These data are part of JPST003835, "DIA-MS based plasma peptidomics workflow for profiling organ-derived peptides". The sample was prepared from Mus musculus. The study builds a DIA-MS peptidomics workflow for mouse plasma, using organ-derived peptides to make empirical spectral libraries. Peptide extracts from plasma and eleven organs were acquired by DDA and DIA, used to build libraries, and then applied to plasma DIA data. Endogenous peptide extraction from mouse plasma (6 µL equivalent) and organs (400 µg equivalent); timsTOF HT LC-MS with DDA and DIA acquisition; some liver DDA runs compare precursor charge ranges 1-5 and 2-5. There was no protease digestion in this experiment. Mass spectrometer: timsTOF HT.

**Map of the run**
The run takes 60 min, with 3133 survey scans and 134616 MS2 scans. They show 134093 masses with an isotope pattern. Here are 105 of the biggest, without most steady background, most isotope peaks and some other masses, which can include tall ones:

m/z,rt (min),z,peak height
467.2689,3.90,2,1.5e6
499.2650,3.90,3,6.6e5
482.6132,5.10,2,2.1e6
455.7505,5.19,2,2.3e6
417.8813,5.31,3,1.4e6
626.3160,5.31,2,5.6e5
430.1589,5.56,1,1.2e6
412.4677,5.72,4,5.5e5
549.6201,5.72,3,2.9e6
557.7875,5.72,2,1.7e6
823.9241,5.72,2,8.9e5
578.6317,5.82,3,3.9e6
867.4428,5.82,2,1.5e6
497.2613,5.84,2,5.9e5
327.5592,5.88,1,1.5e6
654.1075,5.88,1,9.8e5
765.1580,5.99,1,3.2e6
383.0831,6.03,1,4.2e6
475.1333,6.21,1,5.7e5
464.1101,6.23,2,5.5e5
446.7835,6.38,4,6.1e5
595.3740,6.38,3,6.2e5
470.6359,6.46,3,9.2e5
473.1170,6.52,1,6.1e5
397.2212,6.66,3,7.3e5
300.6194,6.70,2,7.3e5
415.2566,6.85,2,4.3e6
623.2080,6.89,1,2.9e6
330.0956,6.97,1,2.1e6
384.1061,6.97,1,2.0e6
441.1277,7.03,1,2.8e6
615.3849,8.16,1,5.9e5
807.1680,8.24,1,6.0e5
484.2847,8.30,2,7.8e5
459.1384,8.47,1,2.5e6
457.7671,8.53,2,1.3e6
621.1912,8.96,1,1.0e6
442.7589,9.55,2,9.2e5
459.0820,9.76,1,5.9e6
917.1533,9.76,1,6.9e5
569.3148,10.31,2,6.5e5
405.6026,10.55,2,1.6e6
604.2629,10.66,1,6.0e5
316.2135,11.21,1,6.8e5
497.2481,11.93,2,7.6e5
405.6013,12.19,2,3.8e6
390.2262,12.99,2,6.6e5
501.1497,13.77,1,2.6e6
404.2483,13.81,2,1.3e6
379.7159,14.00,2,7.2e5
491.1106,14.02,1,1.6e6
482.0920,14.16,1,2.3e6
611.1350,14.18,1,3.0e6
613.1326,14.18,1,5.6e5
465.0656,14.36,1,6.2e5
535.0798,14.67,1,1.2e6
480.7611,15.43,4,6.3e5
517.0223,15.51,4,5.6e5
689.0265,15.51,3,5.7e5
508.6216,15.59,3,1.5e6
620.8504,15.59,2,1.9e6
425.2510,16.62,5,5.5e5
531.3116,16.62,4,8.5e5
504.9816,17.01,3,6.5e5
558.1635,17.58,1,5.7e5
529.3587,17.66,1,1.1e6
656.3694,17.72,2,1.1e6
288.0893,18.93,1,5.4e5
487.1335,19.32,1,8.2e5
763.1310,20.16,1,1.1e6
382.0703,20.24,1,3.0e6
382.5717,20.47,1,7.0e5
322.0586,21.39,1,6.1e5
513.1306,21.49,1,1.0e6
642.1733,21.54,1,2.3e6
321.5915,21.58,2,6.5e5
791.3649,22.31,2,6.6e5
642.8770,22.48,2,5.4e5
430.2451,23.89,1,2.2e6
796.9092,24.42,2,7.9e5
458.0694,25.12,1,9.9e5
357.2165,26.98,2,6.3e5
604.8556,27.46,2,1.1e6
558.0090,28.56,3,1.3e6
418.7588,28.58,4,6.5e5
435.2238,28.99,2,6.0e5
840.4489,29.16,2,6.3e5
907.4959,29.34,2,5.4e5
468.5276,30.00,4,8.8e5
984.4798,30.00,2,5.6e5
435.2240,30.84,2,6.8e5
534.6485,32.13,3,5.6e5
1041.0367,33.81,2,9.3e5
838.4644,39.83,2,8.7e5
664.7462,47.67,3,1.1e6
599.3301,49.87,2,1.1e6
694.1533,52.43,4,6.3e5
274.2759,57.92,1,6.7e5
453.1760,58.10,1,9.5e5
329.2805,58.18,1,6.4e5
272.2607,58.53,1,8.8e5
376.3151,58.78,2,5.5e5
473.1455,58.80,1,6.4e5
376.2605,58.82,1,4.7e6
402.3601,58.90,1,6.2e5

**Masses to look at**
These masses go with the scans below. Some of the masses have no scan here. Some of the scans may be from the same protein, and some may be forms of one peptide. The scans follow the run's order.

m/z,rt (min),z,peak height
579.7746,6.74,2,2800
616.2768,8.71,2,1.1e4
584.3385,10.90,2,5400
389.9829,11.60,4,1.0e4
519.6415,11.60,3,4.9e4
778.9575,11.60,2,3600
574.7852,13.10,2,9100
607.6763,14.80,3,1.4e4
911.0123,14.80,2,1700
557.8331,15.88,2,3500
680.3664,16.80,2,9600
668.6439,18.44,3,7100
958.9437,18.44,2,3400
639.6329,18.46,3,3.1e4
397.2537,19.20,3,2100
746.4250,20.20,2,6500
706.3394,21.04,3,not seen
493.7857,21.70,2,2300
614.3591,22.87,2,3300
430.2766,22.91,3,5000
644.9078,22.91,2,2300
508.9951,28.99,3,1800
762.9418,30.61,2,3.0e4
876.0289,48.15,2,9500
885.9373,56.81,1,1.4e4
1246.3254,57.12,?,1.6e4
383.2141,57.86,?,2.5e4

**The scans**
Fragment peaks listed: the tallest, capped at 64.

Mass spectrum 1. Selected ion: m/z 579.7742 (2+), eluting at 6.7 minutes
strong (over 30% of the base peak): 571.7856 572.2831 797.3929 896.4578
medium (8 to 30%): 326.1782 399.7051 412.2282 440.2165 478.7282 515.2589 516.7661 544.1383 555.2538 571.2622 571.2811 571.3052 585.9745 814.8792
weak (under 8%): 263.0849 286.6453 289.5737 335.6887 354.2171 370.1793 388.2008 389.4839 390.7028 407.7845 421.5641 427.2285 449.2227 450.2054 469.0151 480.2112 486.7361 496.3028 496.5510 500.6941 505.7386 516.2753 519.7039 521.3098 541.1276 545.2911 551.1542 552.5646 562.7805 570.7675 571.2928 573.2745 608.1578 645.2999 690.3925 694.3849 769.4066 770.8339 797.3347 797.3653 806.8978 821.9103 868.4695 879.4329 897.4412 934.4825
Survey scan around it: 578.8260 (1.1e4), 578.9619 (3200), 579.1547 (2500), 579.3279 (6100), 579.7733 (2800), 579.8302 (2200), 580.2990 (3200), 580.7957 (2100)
Peak identities:
* 263.08 = y2
* 286.65 = b5 2+
* 370.18 = b3-NH3
* 440.22 = b8-NH3 2+
* 515.26 = b4
* 555.25 = b5-NH3
* 570.77 = precursor-H2O 2+
* 571.26 = precursor-NH3 2+
* 572.28 = b5
* 797.39 = b7
* 868.47 = a8
* 879.43 = b8-NH3
* 896.46 = b8
Peptide call: RTEQGPQVDE, 0.90

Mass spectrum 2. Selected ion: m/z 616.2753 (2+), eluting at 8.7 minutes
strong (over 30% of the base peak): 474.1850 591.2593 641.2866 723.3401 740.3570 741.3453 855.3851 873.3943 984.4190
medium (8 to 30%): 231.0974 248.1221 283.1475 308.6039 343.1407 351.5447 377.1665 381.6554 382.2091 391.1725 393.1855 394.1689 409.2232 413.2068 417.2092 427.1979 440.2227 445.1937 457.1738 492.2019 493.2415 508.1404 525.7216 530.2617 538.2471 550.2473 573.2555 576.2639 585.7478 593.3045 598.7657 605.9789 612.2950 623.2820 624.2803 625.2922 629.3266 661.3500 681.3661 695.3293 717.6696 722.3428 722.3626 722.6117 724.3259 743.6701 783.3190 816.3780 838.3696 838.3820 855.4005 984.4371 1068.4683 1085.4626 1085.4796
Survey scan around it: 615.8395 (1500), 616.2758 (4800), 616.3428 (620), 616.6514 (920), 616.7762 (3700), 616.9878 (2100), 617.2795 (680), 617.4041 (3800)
Peak identities:
* 231.10 = b2
* 248.12 = y2
* 377.17 = y3
* 382.21 = int. GPQV
* 445.19 = int. VDET
* 474.19 = y4-H2O
* 492.20 = y4
* 573.26 = y5-H2O
* 591.26 = y5
* 623.28 = b6-H2O
* 641.29 = b6
* 722.34 = b7-H2O
* 723.34 = b7-NH3
* 740.36 = b7
* 816.38 = y7
* 838.37 = b8-NH3
* 855.39 = b8
* 873.39 = y8
* 984.42 = b9
* 1068.47 = b10-NH3
* 1085.48 = b10
Peptide call: TEQGPQVDETQ, 0.99

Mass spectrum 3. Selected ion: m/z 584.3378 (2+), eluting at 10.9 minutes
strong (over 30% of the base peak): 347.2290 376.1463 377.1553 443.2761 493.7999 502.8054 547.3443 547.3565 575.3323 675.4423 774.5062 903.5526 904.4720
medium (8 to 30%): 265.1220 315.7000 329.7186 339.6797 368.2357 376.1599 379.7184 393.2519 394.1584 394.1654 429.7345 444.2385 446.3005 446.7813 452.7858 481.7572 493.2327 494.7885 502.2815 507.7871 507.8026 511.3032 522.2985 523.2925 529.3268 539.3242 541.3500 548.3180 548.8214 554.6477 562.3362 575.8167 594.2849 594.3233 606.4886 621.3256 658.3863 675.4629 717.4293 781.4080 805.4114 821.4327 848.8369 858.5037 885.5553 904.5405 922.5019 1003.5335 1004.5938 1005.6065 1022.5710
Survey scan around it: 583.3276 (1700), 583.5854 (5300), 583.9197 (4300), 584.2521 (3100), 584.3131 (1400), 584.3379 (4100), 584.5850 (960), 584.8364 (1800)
Peak identities:
* 265.12 = b2
* 347.23 = y3
* 376.15 = b3-H2O
* 394.16 = b3
* 443.28 = y8-H2O 2+
* 446.30 = y4
* 493.23 = b4
* 493.80 = y9-H2O 2+
* 502.28 = b9-H2O 2+
* 502.81 = y9 2+
* 529.33 = y5-H2O
* 547.34 = y5
* 575.33 = precursor-H2O 2+
* 575.82 = precursor-NH3 2+
* 621.33 = b5
* 675.44 = y6
* 774.51 = y7
* 821.43 = b7
* 885.56 = y8-H2O
* 903.55 = y8
* 904.47 = b8-H2O
* 922.50 = b8
* 1003.53 = b9-H2O
* 1004.59 = y9
Peptide call: YTEVKTVTVK, 0.99

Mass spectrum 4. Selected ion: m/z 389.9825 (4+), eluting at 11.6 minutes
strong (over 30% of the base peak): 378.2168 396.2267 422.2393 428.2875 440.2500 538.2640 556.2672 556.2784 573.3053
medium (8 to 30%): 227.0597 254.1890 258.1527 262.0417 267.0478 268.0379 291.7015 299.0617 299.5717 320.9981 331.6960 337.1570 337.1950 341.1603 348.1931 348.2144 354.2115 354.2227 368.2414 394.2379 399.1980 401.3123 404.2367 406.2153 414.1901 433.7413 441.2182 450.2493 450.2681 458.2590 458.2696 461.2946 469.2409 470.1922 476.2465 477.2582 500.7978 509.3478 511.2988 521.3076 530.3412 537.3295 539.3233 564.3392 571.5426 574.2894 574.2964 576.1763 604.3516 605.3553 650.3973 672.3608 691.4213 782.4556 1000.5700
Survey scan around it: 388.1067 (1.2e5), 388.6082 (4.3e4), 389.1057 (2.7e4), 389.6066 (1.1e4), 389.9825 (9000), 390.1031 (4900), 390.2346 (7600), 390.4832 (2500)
Peak identities:
* 348.19 = y3
* 354.21 = int. PQK
* 428.29 = int. VKTV
* 440.25 = b4-H2O
* 450.27 = y8 2+
* 458.26 = b4
* 476.25 = y4
* 500.80 = y9 2+
* 539.32 = b5-H2O
* 556.27 = y5-NH3
* 573.31 = y5
* 605.36 = b11 2+
* 672.36 = y6
* 782.46 = y7-H2O
* 1000.57 = y9
Peptide call: EVKTVTVKVPQKNS, 0.99

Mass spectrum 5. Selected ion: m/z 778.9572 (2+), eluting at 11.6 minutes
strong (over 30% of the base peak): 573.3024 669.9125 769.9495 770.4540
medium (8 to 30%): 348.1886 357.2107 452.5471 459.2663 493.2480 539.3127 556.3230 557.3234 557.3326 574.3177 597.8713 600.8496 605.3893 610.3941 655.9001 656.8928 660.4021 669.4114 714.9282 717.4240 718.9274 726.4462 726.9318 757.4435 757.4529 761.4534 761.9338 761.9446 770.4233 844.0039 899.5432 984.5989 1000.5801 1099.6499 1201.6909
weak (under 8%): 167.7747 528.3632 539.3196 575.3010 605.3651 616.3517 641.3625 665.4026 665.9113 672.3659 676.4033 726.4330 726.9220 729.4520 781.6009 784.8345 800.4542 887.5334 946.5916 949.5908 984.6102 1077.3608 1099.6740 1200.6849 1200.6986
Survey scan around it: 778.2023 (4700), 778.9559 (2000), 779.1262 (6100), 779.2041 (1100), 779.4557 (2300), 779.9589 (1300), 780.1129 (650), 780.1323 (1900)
Same neutral mass as scan 4, at another charge and at about the same time. The peaks in common include scan 4's b11 2+, y3, y5, y6 and y9.
Peak identities:
* 348.19 = y3
* 357.21 = b3
* 539.32 = b5-H2O
* 557.33 = b5
* 573.30 = y5
* 600.85 = y11 2+
* 605.37 = b11 2+
* 641.36 = b6-NH3
* 655.90 = y12-H2O 2+
* 660.40 = b12-H2O 2+
* 669.41 = b12 2+
* 672.37 = y6
* 717.42 = b13-H2O 2+
* 726.43 = b13 2+
* 729.45 = a7
* 757.44 = b7
* 769.95 = precursor-H2O 2+
* 770.45 = precursor-NH3 2+
* 800.45 = y7
* 899.54 = y8
* 984.61 = b9
* 1000.58 = y9
* 1099.65 = y10
* 1200.70 = y11
Peptide call: EVKTVTVKVPQKNS, 0.99

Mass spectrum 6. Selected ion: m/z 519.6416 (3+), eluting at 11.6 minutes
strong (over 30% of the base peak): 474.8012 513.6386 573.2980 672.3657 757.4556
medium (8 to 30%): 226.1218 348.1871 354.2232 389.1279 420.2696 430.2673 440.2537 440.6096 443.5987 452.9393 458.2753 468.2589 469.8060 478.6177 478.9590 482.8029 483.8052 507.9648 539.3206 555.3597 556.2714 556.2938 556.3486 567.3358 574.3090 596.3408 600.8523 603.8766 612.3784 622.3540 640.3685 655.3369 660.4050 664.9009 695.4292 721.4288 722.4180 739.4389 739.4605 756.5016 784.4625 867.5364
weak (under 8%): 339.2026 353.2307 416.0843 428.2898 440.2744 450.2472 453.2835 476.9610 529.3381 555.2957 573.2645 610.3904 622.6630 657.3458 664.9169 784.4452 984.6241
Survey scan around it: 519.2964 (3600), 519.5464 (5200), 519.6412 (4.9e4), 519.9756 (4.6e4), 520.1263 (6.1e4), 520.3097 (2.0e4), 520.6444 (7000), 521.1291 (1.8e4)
Same neutral mass as scan 4, at another charge and at about the same time. Recurring here: that scan's y3, y5 and y6.
Peak identities:
* 339.20 = b3-H2O
* 348.19 = y3
* 428.29 = int. VKTV
* 430.27 = int. KTVT
* 440.25 = b4-H2O
* 453.28 = int. KVPQ
* 468.26 = int. PQKN
* 483.81 = b9-H2O 2+
* 513.64 = precursor-H2O 3+
* 539.32 = b5-H2O
* 555.30 = y5-H2O
* 556.27 = y5-NH3
* 573.30 = y5
* 600.85 = y11 2+
* 640.37 = b6-H2O
* 655.34 = y6-NH3
* 660.41 = b12-H2O 2+
* 664.90 = y12 2+
* 672.37 = y6
* 739.44 = b7-H2O
* 757.46 = b7
* 867.54 = b8-H2O
* 984.62 = b9
Peptide call: EVKTVTVKVPQKNS, 0.90

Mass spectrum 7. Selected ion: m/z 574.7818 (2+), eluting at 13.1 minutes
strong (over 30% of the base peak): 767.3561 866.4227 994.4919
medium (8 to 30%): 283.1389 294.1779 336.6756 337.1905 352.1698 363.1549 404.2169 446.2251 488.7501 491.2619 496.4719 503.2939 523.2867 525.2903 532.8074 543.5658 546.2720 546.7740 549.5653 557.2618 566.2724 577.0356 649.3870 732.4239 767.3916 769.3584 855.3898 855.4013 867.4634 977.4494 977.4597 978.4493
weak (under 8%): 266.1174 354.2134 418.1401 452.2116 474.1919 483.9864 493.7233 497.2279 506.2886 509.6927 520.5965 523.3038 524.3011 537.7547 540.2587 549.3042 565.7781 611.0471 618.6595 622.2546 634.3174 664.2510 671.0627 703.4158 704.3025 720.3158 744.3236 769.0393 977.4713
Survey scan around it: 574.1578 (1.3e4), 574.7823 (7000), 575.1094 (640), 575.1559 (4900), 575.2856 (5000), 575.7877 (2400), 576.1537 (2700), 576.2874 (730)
Peak identities:
* 266.12 = b3-NH3
* 283.14 = b3
* 294.18 = y2
* 497.23 = b5
* 523.29 = y4
* 537.75 = y9-NH3 2+
* 546.27 = y9 2+
* 546.77 = y9 2+ M+1
* 565.78 = precursor-H2O 2+
* 566.27 = precursor-NH3 2+
* 634.32 = y5-H2O
* 767.36 = y6
* 855.39 = b8
* 866.42 = y7
* 977.46 = y8-NH3
* 994.49 = y8
Peptide call: GPQVDETQFK, 0.99

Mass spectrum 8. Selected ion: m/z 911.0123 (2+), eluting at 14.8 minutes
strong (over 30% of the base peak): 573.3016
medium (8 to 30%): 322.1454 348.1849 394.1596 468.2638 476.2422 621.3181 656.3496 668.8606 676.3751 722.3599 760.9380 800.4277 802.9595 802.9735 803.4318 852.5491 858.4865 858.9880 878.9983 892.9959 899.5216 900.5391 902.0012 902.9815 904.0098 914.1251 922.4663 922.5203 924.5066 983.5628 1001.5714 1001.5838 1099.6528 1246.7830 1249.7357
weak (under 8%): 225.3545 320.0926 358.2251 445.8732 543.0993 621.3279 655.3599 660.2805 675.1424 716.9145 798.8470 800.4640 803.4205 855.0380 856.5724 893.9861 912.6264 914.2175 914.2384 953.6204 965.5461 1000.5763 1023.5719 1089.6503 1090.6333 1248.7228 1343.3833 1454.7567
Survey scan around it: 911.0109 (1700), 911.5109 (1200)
Against scan 6, the neutral mass is about 264.11 Da heavier. The peaks in common include that scan's y3 and y5. Moved by the same mass: that scan's b9 to 1248.72 (b11 here).
Peak identities:
* 348.18 = y3
* 394.16 = b3
* 476.24 = y4
* 573.30 = y5
* 621.33 = b5
* 722.36 = b6
* 800.46 = y7
* 803.43 = b7-H2O
* 858.49 = b15 2+
* 858.99 = b15 2+ M+1
* 899.52 = y8
* 902.00 = precursor-H2O 2+
* 983.56 = y9-NH3
* 1000.58 = y9
* 1099.65 = y10
* 1248.72 = b11
Peptide call: YTEVKTVTVKVPQKNS, 0.99

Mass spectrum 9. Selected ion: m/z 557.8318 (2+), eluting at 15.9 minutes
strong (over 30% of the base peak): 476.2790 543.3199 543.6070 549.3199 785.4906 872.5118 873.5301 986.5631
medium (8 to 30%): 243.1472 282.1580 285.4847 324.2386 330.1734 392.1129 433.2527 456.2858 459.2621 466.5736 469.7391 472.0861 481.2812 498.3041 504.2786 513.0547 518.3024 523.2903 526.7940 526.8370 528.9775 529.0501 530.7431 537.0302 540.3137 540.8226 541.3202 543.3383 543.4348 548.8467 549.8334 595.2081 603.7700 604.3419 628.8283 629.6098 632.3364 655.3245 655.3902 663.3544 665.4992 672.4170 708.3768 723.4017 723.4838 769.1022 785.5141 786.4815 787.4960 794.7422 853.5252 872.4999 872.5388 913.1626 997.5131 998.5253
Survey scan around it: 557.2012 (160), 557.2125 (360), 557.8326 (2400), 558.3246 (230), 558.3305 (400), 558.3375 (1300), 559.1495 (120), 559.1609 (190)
Peak identities:
* 243.15 = b2
* 330.17 = b3
* 433.25 = b8-NH3 2+
* 459.26 = y4-NH3
* 476.28 = y4
* 498.30 = b9 2+
* 523.29 = b5-NH3
* 540.31 = b5
* 549.32 = precursor-NH3 2+
* 785.49 = y7
* 872.51 = y8
* 986.56 = y9
Peptide call: KNSPLVSRLT, 0.99

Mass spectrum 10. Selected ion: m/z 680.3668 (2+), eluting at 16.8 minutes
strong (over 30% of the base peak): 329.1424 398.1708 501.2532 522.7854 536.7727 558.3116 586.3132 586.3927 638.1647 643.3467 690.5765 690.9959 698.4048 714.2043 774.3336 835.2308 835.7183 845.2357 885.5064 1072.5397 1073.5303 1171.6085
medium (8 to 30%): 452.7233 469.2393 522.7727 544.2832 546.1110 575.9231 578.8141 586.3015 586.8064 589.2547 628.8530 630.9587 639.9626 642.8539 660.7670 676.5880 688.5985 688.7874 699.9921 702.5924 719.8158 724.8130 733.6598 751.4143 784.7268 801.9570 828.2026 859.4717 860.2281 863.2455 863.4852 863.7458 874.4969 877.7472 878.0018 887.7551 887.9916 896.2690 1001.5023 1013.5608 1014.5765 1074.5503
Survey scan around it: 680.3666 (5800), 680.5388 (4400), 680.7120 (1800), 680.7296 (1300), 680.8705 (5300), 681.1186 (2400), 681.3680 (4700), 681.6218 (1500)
Peak identities:
* 329.14 = b4-H2O
* 501.25 = b10 2+
* 536.77 = b11 2+
* 586.30 = b12 2+
* 586.39 = y6
* 586.81 = b12 2+ M+1
* 589.25 = b6
* 642.85 = b13 2+
* 774.33 = b8
* 885.51 = y9
* 1001.50 = b10
* 1013.56 = y10
* 1072.54 = b11
* 1171.61 = b12
Peptide call: STSAQNNAKVAVLG, 0.99

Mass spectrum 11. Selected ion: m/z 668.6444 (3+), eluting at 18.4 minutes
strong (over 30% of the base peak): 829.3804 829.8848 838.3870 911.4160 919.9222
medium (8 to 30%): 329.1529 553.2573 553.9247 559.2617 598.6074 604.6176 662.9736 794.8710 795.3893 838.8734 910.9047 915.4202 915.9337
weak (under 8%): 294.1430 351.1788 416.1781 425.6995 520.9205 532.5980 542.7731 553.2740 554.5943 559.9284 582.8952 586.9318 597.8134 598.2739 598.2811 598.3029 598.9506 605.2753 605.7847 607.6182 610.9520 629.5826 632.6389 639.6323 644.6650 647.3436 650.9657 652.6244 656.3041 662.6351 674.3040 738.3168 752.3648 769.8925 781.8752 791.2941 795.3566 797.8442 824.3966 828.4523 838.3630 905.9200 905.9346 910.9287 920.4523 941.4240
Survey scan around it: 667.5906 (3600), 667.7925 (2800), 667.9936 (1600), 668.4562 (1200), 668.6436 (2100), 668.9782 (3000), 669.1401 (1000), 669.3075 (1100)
Peak identities:
* 329.15 = y2
* 416.18 = y3
* 598.27 = y9 2+
* 639.63 = y15 3+
* 662.64 = precursor-H2O 3+
* 662.97 = precursor-NH3 3+
* 738.32 = b12 2+
* 794.87 = b13 2+
* 829.38 = b14-H2O 2+
* 829.88 = b14-NH3 2+
* 838.39 = b14 2+
* 910.90 = b15-H2O 2+
* 911.42 = b15-NH3 2+
* 915.42 = y14 2+
* 919.92 = b15 2+
Peptide call: SSYQTNKERHDELSYF, 0.90

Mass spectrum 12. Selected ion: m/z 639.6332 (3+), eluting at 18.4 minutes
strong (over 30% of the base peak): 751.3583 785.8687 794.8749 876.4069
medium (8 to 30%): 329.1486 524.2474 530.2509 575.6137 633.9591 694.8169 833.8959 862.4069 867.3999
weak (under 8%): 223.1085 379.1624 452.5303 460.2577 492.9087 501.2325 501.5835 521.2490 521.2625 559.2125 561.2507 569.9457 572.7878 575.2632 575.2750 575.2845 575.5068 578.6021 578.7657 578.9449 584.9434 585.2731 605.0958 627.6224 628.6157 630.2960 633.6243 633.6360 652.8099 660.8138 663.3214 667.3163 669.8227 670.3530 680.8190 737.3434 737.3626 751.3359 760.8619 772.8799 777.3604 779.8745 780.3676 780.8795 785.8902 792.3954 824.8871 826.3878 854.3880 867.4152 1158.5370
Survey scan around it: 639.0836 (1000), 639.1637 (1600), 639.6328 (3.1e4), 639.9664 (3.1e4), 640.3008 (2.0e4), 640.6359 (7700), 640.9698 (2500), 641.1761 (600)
Compared with scan 11, the neutral mass is about 87.03 Da lighter. Recurring here: scan 11's y2. Shifted by that mass, divided by the ion's charge: that scan's b12 2+ to 694.82 (b11 2+ here), b13 2+ to 751.36 (b12 2+ here), b14 2+ to 794.87 (b13 2+ here), b15 2+ to 876.41 (b14 2+ here).
Peak identities:
* 223.11 = a2
* 329.15 = y2
* 379.16 = b3
* 630.30 = b10 2+
* 633.62 = precursor-H2O 3+
* 633.96 = precursor-NH3 3+
* 694.82 = b11 2+
* 751.36 = b12 2+
* 760.86 = y12-H2O 2+
* 785.87 = b13-H2O 2+
* 794.87 = b13 2+
* 824.89 = y13-H2O 2+
* 833.90 = y13 2+
* 867.40 = b14-H2O 2+
* 876.41 = b14 2+
Peptide call: SYQTNKERHDELSYF, 0.99

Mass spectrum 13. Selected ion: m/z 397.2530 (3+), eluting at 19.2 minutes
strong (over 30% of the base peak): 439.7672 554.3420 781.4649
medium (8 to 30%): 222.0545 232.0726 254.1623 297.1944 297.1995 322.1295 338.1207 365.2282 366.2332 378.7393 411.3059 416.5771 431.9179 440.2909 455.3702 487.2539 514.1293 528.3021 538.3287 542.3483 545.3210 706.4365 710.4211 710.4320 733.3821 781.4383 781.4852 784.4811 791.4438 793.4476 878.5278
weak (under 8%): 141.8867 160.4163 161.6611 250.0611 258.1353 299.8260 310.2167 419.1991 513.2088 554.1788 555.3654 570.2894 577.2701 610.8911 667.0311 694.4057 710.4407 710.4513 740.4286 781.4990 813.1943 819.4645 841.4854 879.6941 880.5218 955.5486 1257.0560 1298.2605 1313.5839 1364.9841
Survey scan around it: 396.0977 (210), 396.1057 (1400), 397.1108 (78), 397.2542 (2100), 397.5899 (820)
Peak identities:
* 439.77 = y9 2+
* 554.34 = y5
* 710.43 = y7
* 781.46 = y8
* 878.53 = y9
Peptide call: VVIPAGVPRKPG, 0.90

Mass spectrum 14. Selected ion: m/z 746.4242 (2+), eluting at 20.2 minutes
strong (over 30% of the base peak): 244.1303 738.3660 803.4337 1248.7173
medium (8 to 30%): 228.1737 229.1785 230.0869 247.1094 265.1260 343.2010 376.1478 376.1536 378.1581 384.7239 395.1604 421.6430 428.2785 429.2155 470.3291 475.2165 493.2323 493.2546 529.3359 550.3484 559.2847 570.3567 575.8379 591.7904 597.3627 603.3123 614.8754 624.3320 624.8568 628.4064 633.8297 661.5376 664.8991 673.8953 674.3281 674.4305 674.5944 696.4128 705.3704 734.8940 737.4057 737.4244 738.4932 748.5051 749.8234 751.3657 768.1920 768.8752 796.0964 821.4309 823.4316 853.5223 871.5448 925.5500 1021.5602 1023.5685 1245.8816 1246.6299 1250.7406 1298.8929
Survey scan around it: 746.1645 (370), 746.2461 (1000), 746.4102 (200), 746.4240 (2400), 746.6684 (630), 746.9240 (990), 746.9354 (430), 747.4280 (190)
Against scan 3, this peptide measures about 324.17 Da heavier. Shared peaks include scan 3's b4 and b7. Moved by the same mass, divided by the ion's charge: that scan's y9 2+ to 664.90 (y12 2+ here).
Peak identities:
* 244.13 = y2
* 247.11 = b2-H2O
* 343.20 = y3
* 376.15 = b3-H2O
* 475.22 = b4-H2O
* 493.23 = b4
* 570.36 = y5
* 603.31 = b5-H2O
* 624.86 = b11 2+
* 664.90 = y12 2+
* 737.42 = precursor-H2O 2+
* 803.43 = b7-H2O
* 821.43 = b7
* 853.52 = y8-H2O
* 1021.56 = b9
* 1248.72 = b11
Peptide call: YTEVKTVTVKVPQ, 0.99

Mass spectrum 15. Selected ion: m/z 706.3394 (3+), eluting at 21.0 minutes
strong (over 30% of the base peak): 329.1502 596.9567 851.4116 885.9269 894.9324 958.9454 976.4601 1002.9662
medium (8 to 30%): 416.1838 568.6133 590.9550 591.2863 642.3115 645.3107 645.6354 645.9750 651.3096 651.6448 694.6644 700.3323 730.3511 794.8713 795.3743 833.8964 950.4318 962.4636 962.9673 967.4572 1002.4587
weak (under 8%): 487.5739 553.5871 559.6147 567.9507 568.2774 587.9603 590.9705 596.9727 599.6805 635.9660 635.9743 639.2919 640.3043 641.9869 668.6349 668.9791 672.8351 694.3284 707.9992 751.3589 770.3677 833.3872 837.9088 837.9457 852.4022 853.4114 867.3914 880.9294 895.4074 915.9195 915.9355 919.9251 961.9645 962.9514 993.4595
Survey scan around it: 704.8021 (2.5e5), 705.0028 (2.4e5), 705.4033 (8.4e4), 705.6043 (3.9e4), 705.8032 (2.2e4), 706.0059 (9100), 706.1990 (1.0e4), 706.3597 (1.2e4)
Relative to scan 11, the neutral mass is about 113.08 Da heavier. The peaks in common include scan 11's y2 and y3. Shifted by that mass, divided by the ion's charge: scan 11's b12 2+ to 794.87 (b13 2+ here), b13 2+ to 851.41 (b14 2+ here), b14 2+ to 894.93 (b15 2+ here), b15 2+ to 976.46 (b16 2+ here).
Peak identities:
* 329.15 = y2
* 416.18 = y3
* 640.30 = y5-H2O
* 672.84 = b11 2+
* 700.33 = precursor-H2O 3+
* 730.35 = b12 2+
* 794.87 = b13 2+
* 795.37 = b13 2+ M+1
* 833.90 = y13 2+
* 851.41 = b14 2+
* 885.93 = b15-H2O 2+
* 894.93 = b15 2+
* 950.43 = y15-NH3 2+
* 958.95 = y15 2+
* 967.46 = b16-H2O 2+
* 976.46 = b16 2+
* 993.46 = y16-H2O 2+
* 1002.46 = y16 2+
* 1002.97 = y16 2+ M+1
Peptide call: LSSYQTNKERHDELSYF, 0.99

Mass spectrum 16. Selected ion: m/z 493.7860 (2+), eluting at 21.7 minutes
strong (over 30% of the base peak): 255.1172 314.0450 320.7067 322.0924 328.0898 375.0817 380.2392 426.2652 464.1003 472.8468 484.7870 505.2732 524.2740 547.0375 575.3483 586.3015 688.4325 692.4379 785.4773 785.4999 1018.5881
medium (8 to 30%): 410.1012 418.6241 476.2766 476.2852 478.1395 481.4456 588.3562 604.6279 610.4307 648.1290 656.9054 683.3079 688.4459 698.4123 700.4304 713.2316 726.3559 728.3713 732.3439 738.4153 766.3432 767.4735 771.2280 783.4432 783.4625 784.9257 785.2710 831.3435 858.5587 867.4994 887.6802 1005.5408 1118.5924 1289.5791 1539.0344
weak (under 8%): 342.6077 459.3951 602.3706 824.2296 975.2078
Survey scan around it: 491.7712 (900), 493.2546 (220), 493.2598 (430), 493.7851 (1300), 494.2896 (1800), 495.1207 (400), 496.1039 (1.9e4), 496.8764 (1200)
Peak identities:
* 476.29 = y4
* 575.35 = y5
* 688.43 = y6
* 767.47 = y7-H2O
* 785.48 = y7
* 867.50 = b8
Peptide call: NSPLVSRLT, 0.99

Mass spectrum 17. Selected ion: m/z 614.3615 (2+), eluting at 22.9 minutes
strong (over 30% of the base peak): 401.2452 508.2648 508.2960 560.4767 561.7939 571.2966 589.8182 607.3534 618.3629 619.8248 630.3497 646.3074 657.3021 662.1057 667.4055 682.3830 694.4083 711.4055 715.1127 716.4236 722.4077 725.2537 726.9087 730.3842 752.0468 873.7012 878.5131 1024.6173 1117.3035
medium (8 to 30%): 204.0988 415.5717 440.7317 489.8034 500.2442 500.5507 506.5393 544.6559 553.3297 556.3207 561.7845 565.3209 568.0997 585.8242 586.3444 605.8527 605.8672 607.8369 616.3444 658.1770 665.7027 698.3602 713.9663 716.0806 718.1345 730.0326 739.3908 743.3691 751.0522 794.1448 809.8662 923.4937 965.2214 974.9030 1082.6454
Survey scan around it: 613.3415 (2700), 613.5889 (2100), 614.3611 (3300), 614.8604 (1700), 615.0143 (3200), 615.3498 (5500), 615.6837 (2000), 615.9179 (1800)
Peak identities:
* 204.10 = y2
* 500.24 = y6-H2O
* 605.85 = precursor-NH3 2+
* 646.31 = y8
* 1024.62 = b12
Peptide call: AKVAVLGASGGIGQ, 0.60

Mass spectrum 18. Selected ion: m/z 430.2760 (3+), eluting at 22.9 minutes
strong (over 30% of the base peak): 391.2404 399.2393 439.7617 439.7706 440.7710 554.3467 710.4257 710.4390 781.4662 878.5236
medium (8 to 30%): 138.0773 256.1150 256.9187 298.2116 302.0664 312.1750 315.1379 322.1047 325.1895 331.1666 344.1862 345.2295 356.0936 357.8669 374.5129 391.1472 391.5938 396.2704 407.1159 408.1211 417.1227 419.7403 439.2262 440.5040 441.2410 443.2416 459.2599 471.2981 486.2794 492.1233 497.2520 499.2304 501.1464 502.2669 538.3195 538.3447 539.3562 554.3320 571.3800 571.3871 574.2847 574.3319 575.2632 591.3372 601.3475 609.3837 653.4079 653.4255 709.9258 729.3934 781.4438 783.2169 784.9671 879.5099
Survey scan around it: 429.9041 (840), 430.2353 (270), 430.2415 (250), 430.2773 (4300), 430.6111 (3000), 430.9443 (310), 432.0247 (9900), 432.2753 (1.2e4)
Relative to scan 13, the neutral mass is about 99.07 Da heavier. Recurring here: scan 13's y5, y7, y8, y9 and y9 2+.
Peak identities:
* 298.21 = b3
* 391.24 = y8 2+
* 439.76 = y9 2+
* 554.35 = y5
* 653.41 = y6
* 710.43 = y7
* 781.47 = y8
* 878.52 = y9
Peptide call: VVVIPAGVPRKPG, 0.99

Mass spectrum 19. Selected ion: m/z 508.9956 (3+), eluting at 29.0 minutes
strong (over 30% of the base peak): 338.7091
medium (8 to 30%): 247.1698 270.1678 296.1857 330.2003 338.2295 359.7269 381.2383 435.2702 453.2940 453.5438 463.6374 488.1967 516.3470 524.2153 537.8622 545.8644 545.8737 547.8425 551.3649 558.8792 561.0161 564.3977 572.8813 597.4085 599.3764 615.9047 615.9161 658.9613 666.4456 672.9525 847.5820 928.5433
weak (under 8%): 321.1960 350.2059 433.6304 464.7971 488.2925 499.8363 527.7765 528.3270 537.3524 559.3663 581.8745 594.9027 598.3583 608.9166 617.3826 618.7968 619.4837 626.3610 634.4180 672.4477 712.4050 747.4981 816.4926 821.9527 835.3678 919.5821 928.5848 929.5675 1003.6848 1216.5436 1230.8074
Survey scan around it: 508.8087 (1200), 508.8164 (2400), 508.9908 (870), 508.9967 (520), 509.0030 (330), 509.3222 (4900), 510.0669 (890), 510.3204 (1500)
Peak identities:
* 559.37 = b11 2+
* 597.41 = b6
* 598.36 = y11-NH3 2+
* 615.90 = b12 2+
* 672.45 = b13 2+
* 1230.81 = b12
Peptide call: KAIGVKPPRGILLY, 0.85

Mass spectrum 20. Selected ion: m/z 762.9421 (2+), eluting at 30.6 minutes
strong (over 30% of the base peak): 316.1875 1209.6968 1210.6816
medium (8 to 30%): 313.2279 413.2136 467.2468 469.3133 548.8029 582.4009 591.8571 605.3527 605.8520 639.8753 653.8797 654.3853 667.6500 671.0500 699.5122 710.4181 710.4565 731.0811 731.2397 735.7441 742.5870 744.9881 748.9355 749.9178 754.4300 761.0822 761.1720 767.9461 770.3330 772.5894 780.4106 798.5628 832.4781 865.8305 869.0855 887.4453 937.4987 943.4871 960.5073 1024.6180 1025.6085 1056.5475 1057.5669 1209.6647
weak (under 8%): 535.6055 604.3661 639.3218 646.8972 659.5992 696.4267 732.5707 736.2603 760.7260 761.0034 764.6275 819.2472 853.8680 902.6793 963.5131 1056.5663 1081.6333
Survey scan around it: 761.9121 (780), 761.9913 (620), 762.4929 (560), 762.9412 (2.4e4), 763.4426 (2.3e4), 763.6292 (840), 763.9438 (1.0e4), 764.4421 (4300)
Peak identities:
* 316.19 = y3
* 469.31 = b5
* 582.40 = b6
* 605.35 = b14 2+
* 605.85 = b14 2+ M+1
* 653.88 = b15 2+
* 710.42 = b16 2+
* 710.46 = b8
* 754.43 = precursor-NH3 2+
* 943.49 = y11
* 1024.62 = b12
* 1056.57 = y12
* 1057.57 = y12 M+1
* 1081.63 = b13
* 1209.70 = b14
Peptide call: AKVAVLGASGGIGQPLS, 0.99

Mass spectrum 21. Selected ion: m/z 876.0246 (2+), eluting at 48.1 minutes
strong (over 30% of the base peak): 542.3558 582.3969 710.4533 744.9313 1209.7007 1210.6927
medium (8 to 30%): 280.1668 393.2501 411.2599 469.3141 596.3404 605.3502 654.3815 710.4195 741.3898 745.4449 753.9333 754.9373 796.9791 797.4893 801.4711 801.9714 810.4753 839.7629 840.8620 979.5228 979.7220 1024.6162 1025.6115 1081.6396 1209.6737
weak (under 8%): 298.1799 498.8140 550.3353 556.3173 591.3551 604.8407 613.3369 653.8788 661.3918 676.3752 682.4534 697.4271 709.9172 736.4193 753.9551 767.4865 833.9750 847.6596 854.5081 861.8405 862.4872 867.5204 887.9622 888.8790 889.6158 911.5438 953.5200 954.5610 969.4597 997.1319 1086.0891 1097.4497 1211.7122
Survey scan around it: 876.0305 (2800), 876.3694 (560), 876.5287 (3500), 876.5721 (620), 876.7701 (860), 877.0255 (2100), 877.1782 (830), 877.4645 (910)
Against scan 20, this peptide measures about 226.16 Da heavier. Shared peaks include that scan's b6, b8, b12, b13, b14, b14 2+, b15 2+ and b16 2+. Moved by the same mass: that scan's y3 to 542.36 (y5 here).
Peak identities:
* 411.26 = int. PLSL
* 469.31 = b5
* 542.36 = y5
* 582.40 = b6
* 596.34 = b14-H2O 2+
* 605.35 = b14 2+
* 653.88 = b15 2+
* 710.42 = b16 2+
* 710.45 = b8
* 744.93 = b17-H2O 2+
* 753.93 = b17 2+
* 797.49 = b9
* 801.47 = b18-H2O 2+
* 801.97 = b18-NH3 2+
* 810.48 = b18 2+
* 854.51 = b10
* 867.52 = precursor-NH3 2+
* 954.56 = y10
* 1024.62 = b12
* 1025.61 = b12 M+1
* 1081.64 = b13
* 1209.70 = b14
Peptide call: AKVAVLGASGGIGQPLSLL, 0.99

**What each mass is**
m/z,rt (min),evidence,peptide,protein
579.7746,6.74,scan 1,RTEQGPQVDE,Aldh2
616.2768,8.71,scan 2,TEQGPQVDETQ,Aldh2
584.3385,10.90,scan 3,YTEVKTVTVK,Aldh2
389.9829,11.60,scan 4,EVKTVTVKVPQKNS,Aldh2
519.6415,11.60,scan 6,EVKTVTVKVPQKNS,Aldh2
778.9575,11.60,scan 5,EVKTVTVKVPQKNS,Aldh2
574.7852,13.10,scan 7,GPQVDETQFK,Aldh2
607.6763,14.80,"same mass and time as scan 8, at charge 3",YTEVKTVTVKVPQKNS,Aldh2
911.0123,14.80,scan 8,YTEVKTVTVKVPQKNS,Aldh2
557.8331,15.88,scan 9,KNSPLVSRLT,Mdh2
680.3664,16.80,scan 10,STSAQNNAKVAVLG,Mdh2
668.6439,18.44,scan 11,SSYQTNKERHDELSYF,Cstb
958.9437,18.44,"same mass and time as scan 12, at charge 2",SYQTNKERHDELSYF,Cstb
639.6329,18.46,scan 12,SYQTNKERHDELSYF,Cstb
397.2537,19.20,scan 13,VVIPAGVPRKPG,Mdh2
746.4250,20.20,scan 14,YTEVKTVTVKVPQ,Aldh2
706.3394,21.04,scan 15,LSSYQTNKERHDELSYF,Cstb
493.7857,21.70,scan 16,NSPLVSRLT,Mdh2
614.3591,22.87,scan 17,AKVAVLGASGGIGQ (uncertain),"Mdh2, if the peptide is right"
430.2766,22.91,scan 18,VVVIPAGVPRKPG,Mdh2
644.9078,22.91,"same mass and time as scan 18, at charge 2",VVVIPAGVPRKPG,Mdh2
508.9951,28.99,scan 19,KAIGVKPPRGILLY,Vcp
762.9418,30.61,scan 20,AKVAVLGASGGIGQPLS,Mdh2
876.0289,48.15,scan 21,AKVAVLGASGGIGQPLSLL,Mdh2
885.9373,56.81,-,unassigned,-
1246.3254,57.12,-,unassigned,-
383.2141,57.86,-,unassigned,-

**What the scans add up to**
- Scans 1, 2, 3, 4, 5, 6, 7, 8 and 14: 7 peptides of Aldehyde dehydrogenase, mitochondrial (Aldh2, P47738). These scans cover residues 357-370 and 504-519 of its 519 residues.
- Scans 9, 10, 13, 16, 18, 20 and 21: 7 peptides of Malate dehydrogenase, mitochondrial (Mdh2, P08249). These scans cover residues 18-43, 45-54 and 95-107 of its 338 residues. Scan 17 may belong here too.
- Scans 11, 12 and 15: 3 peptides of Cystatin-B (Cstb, Q62426). These scans cover residues 82-98 of its 98 residues.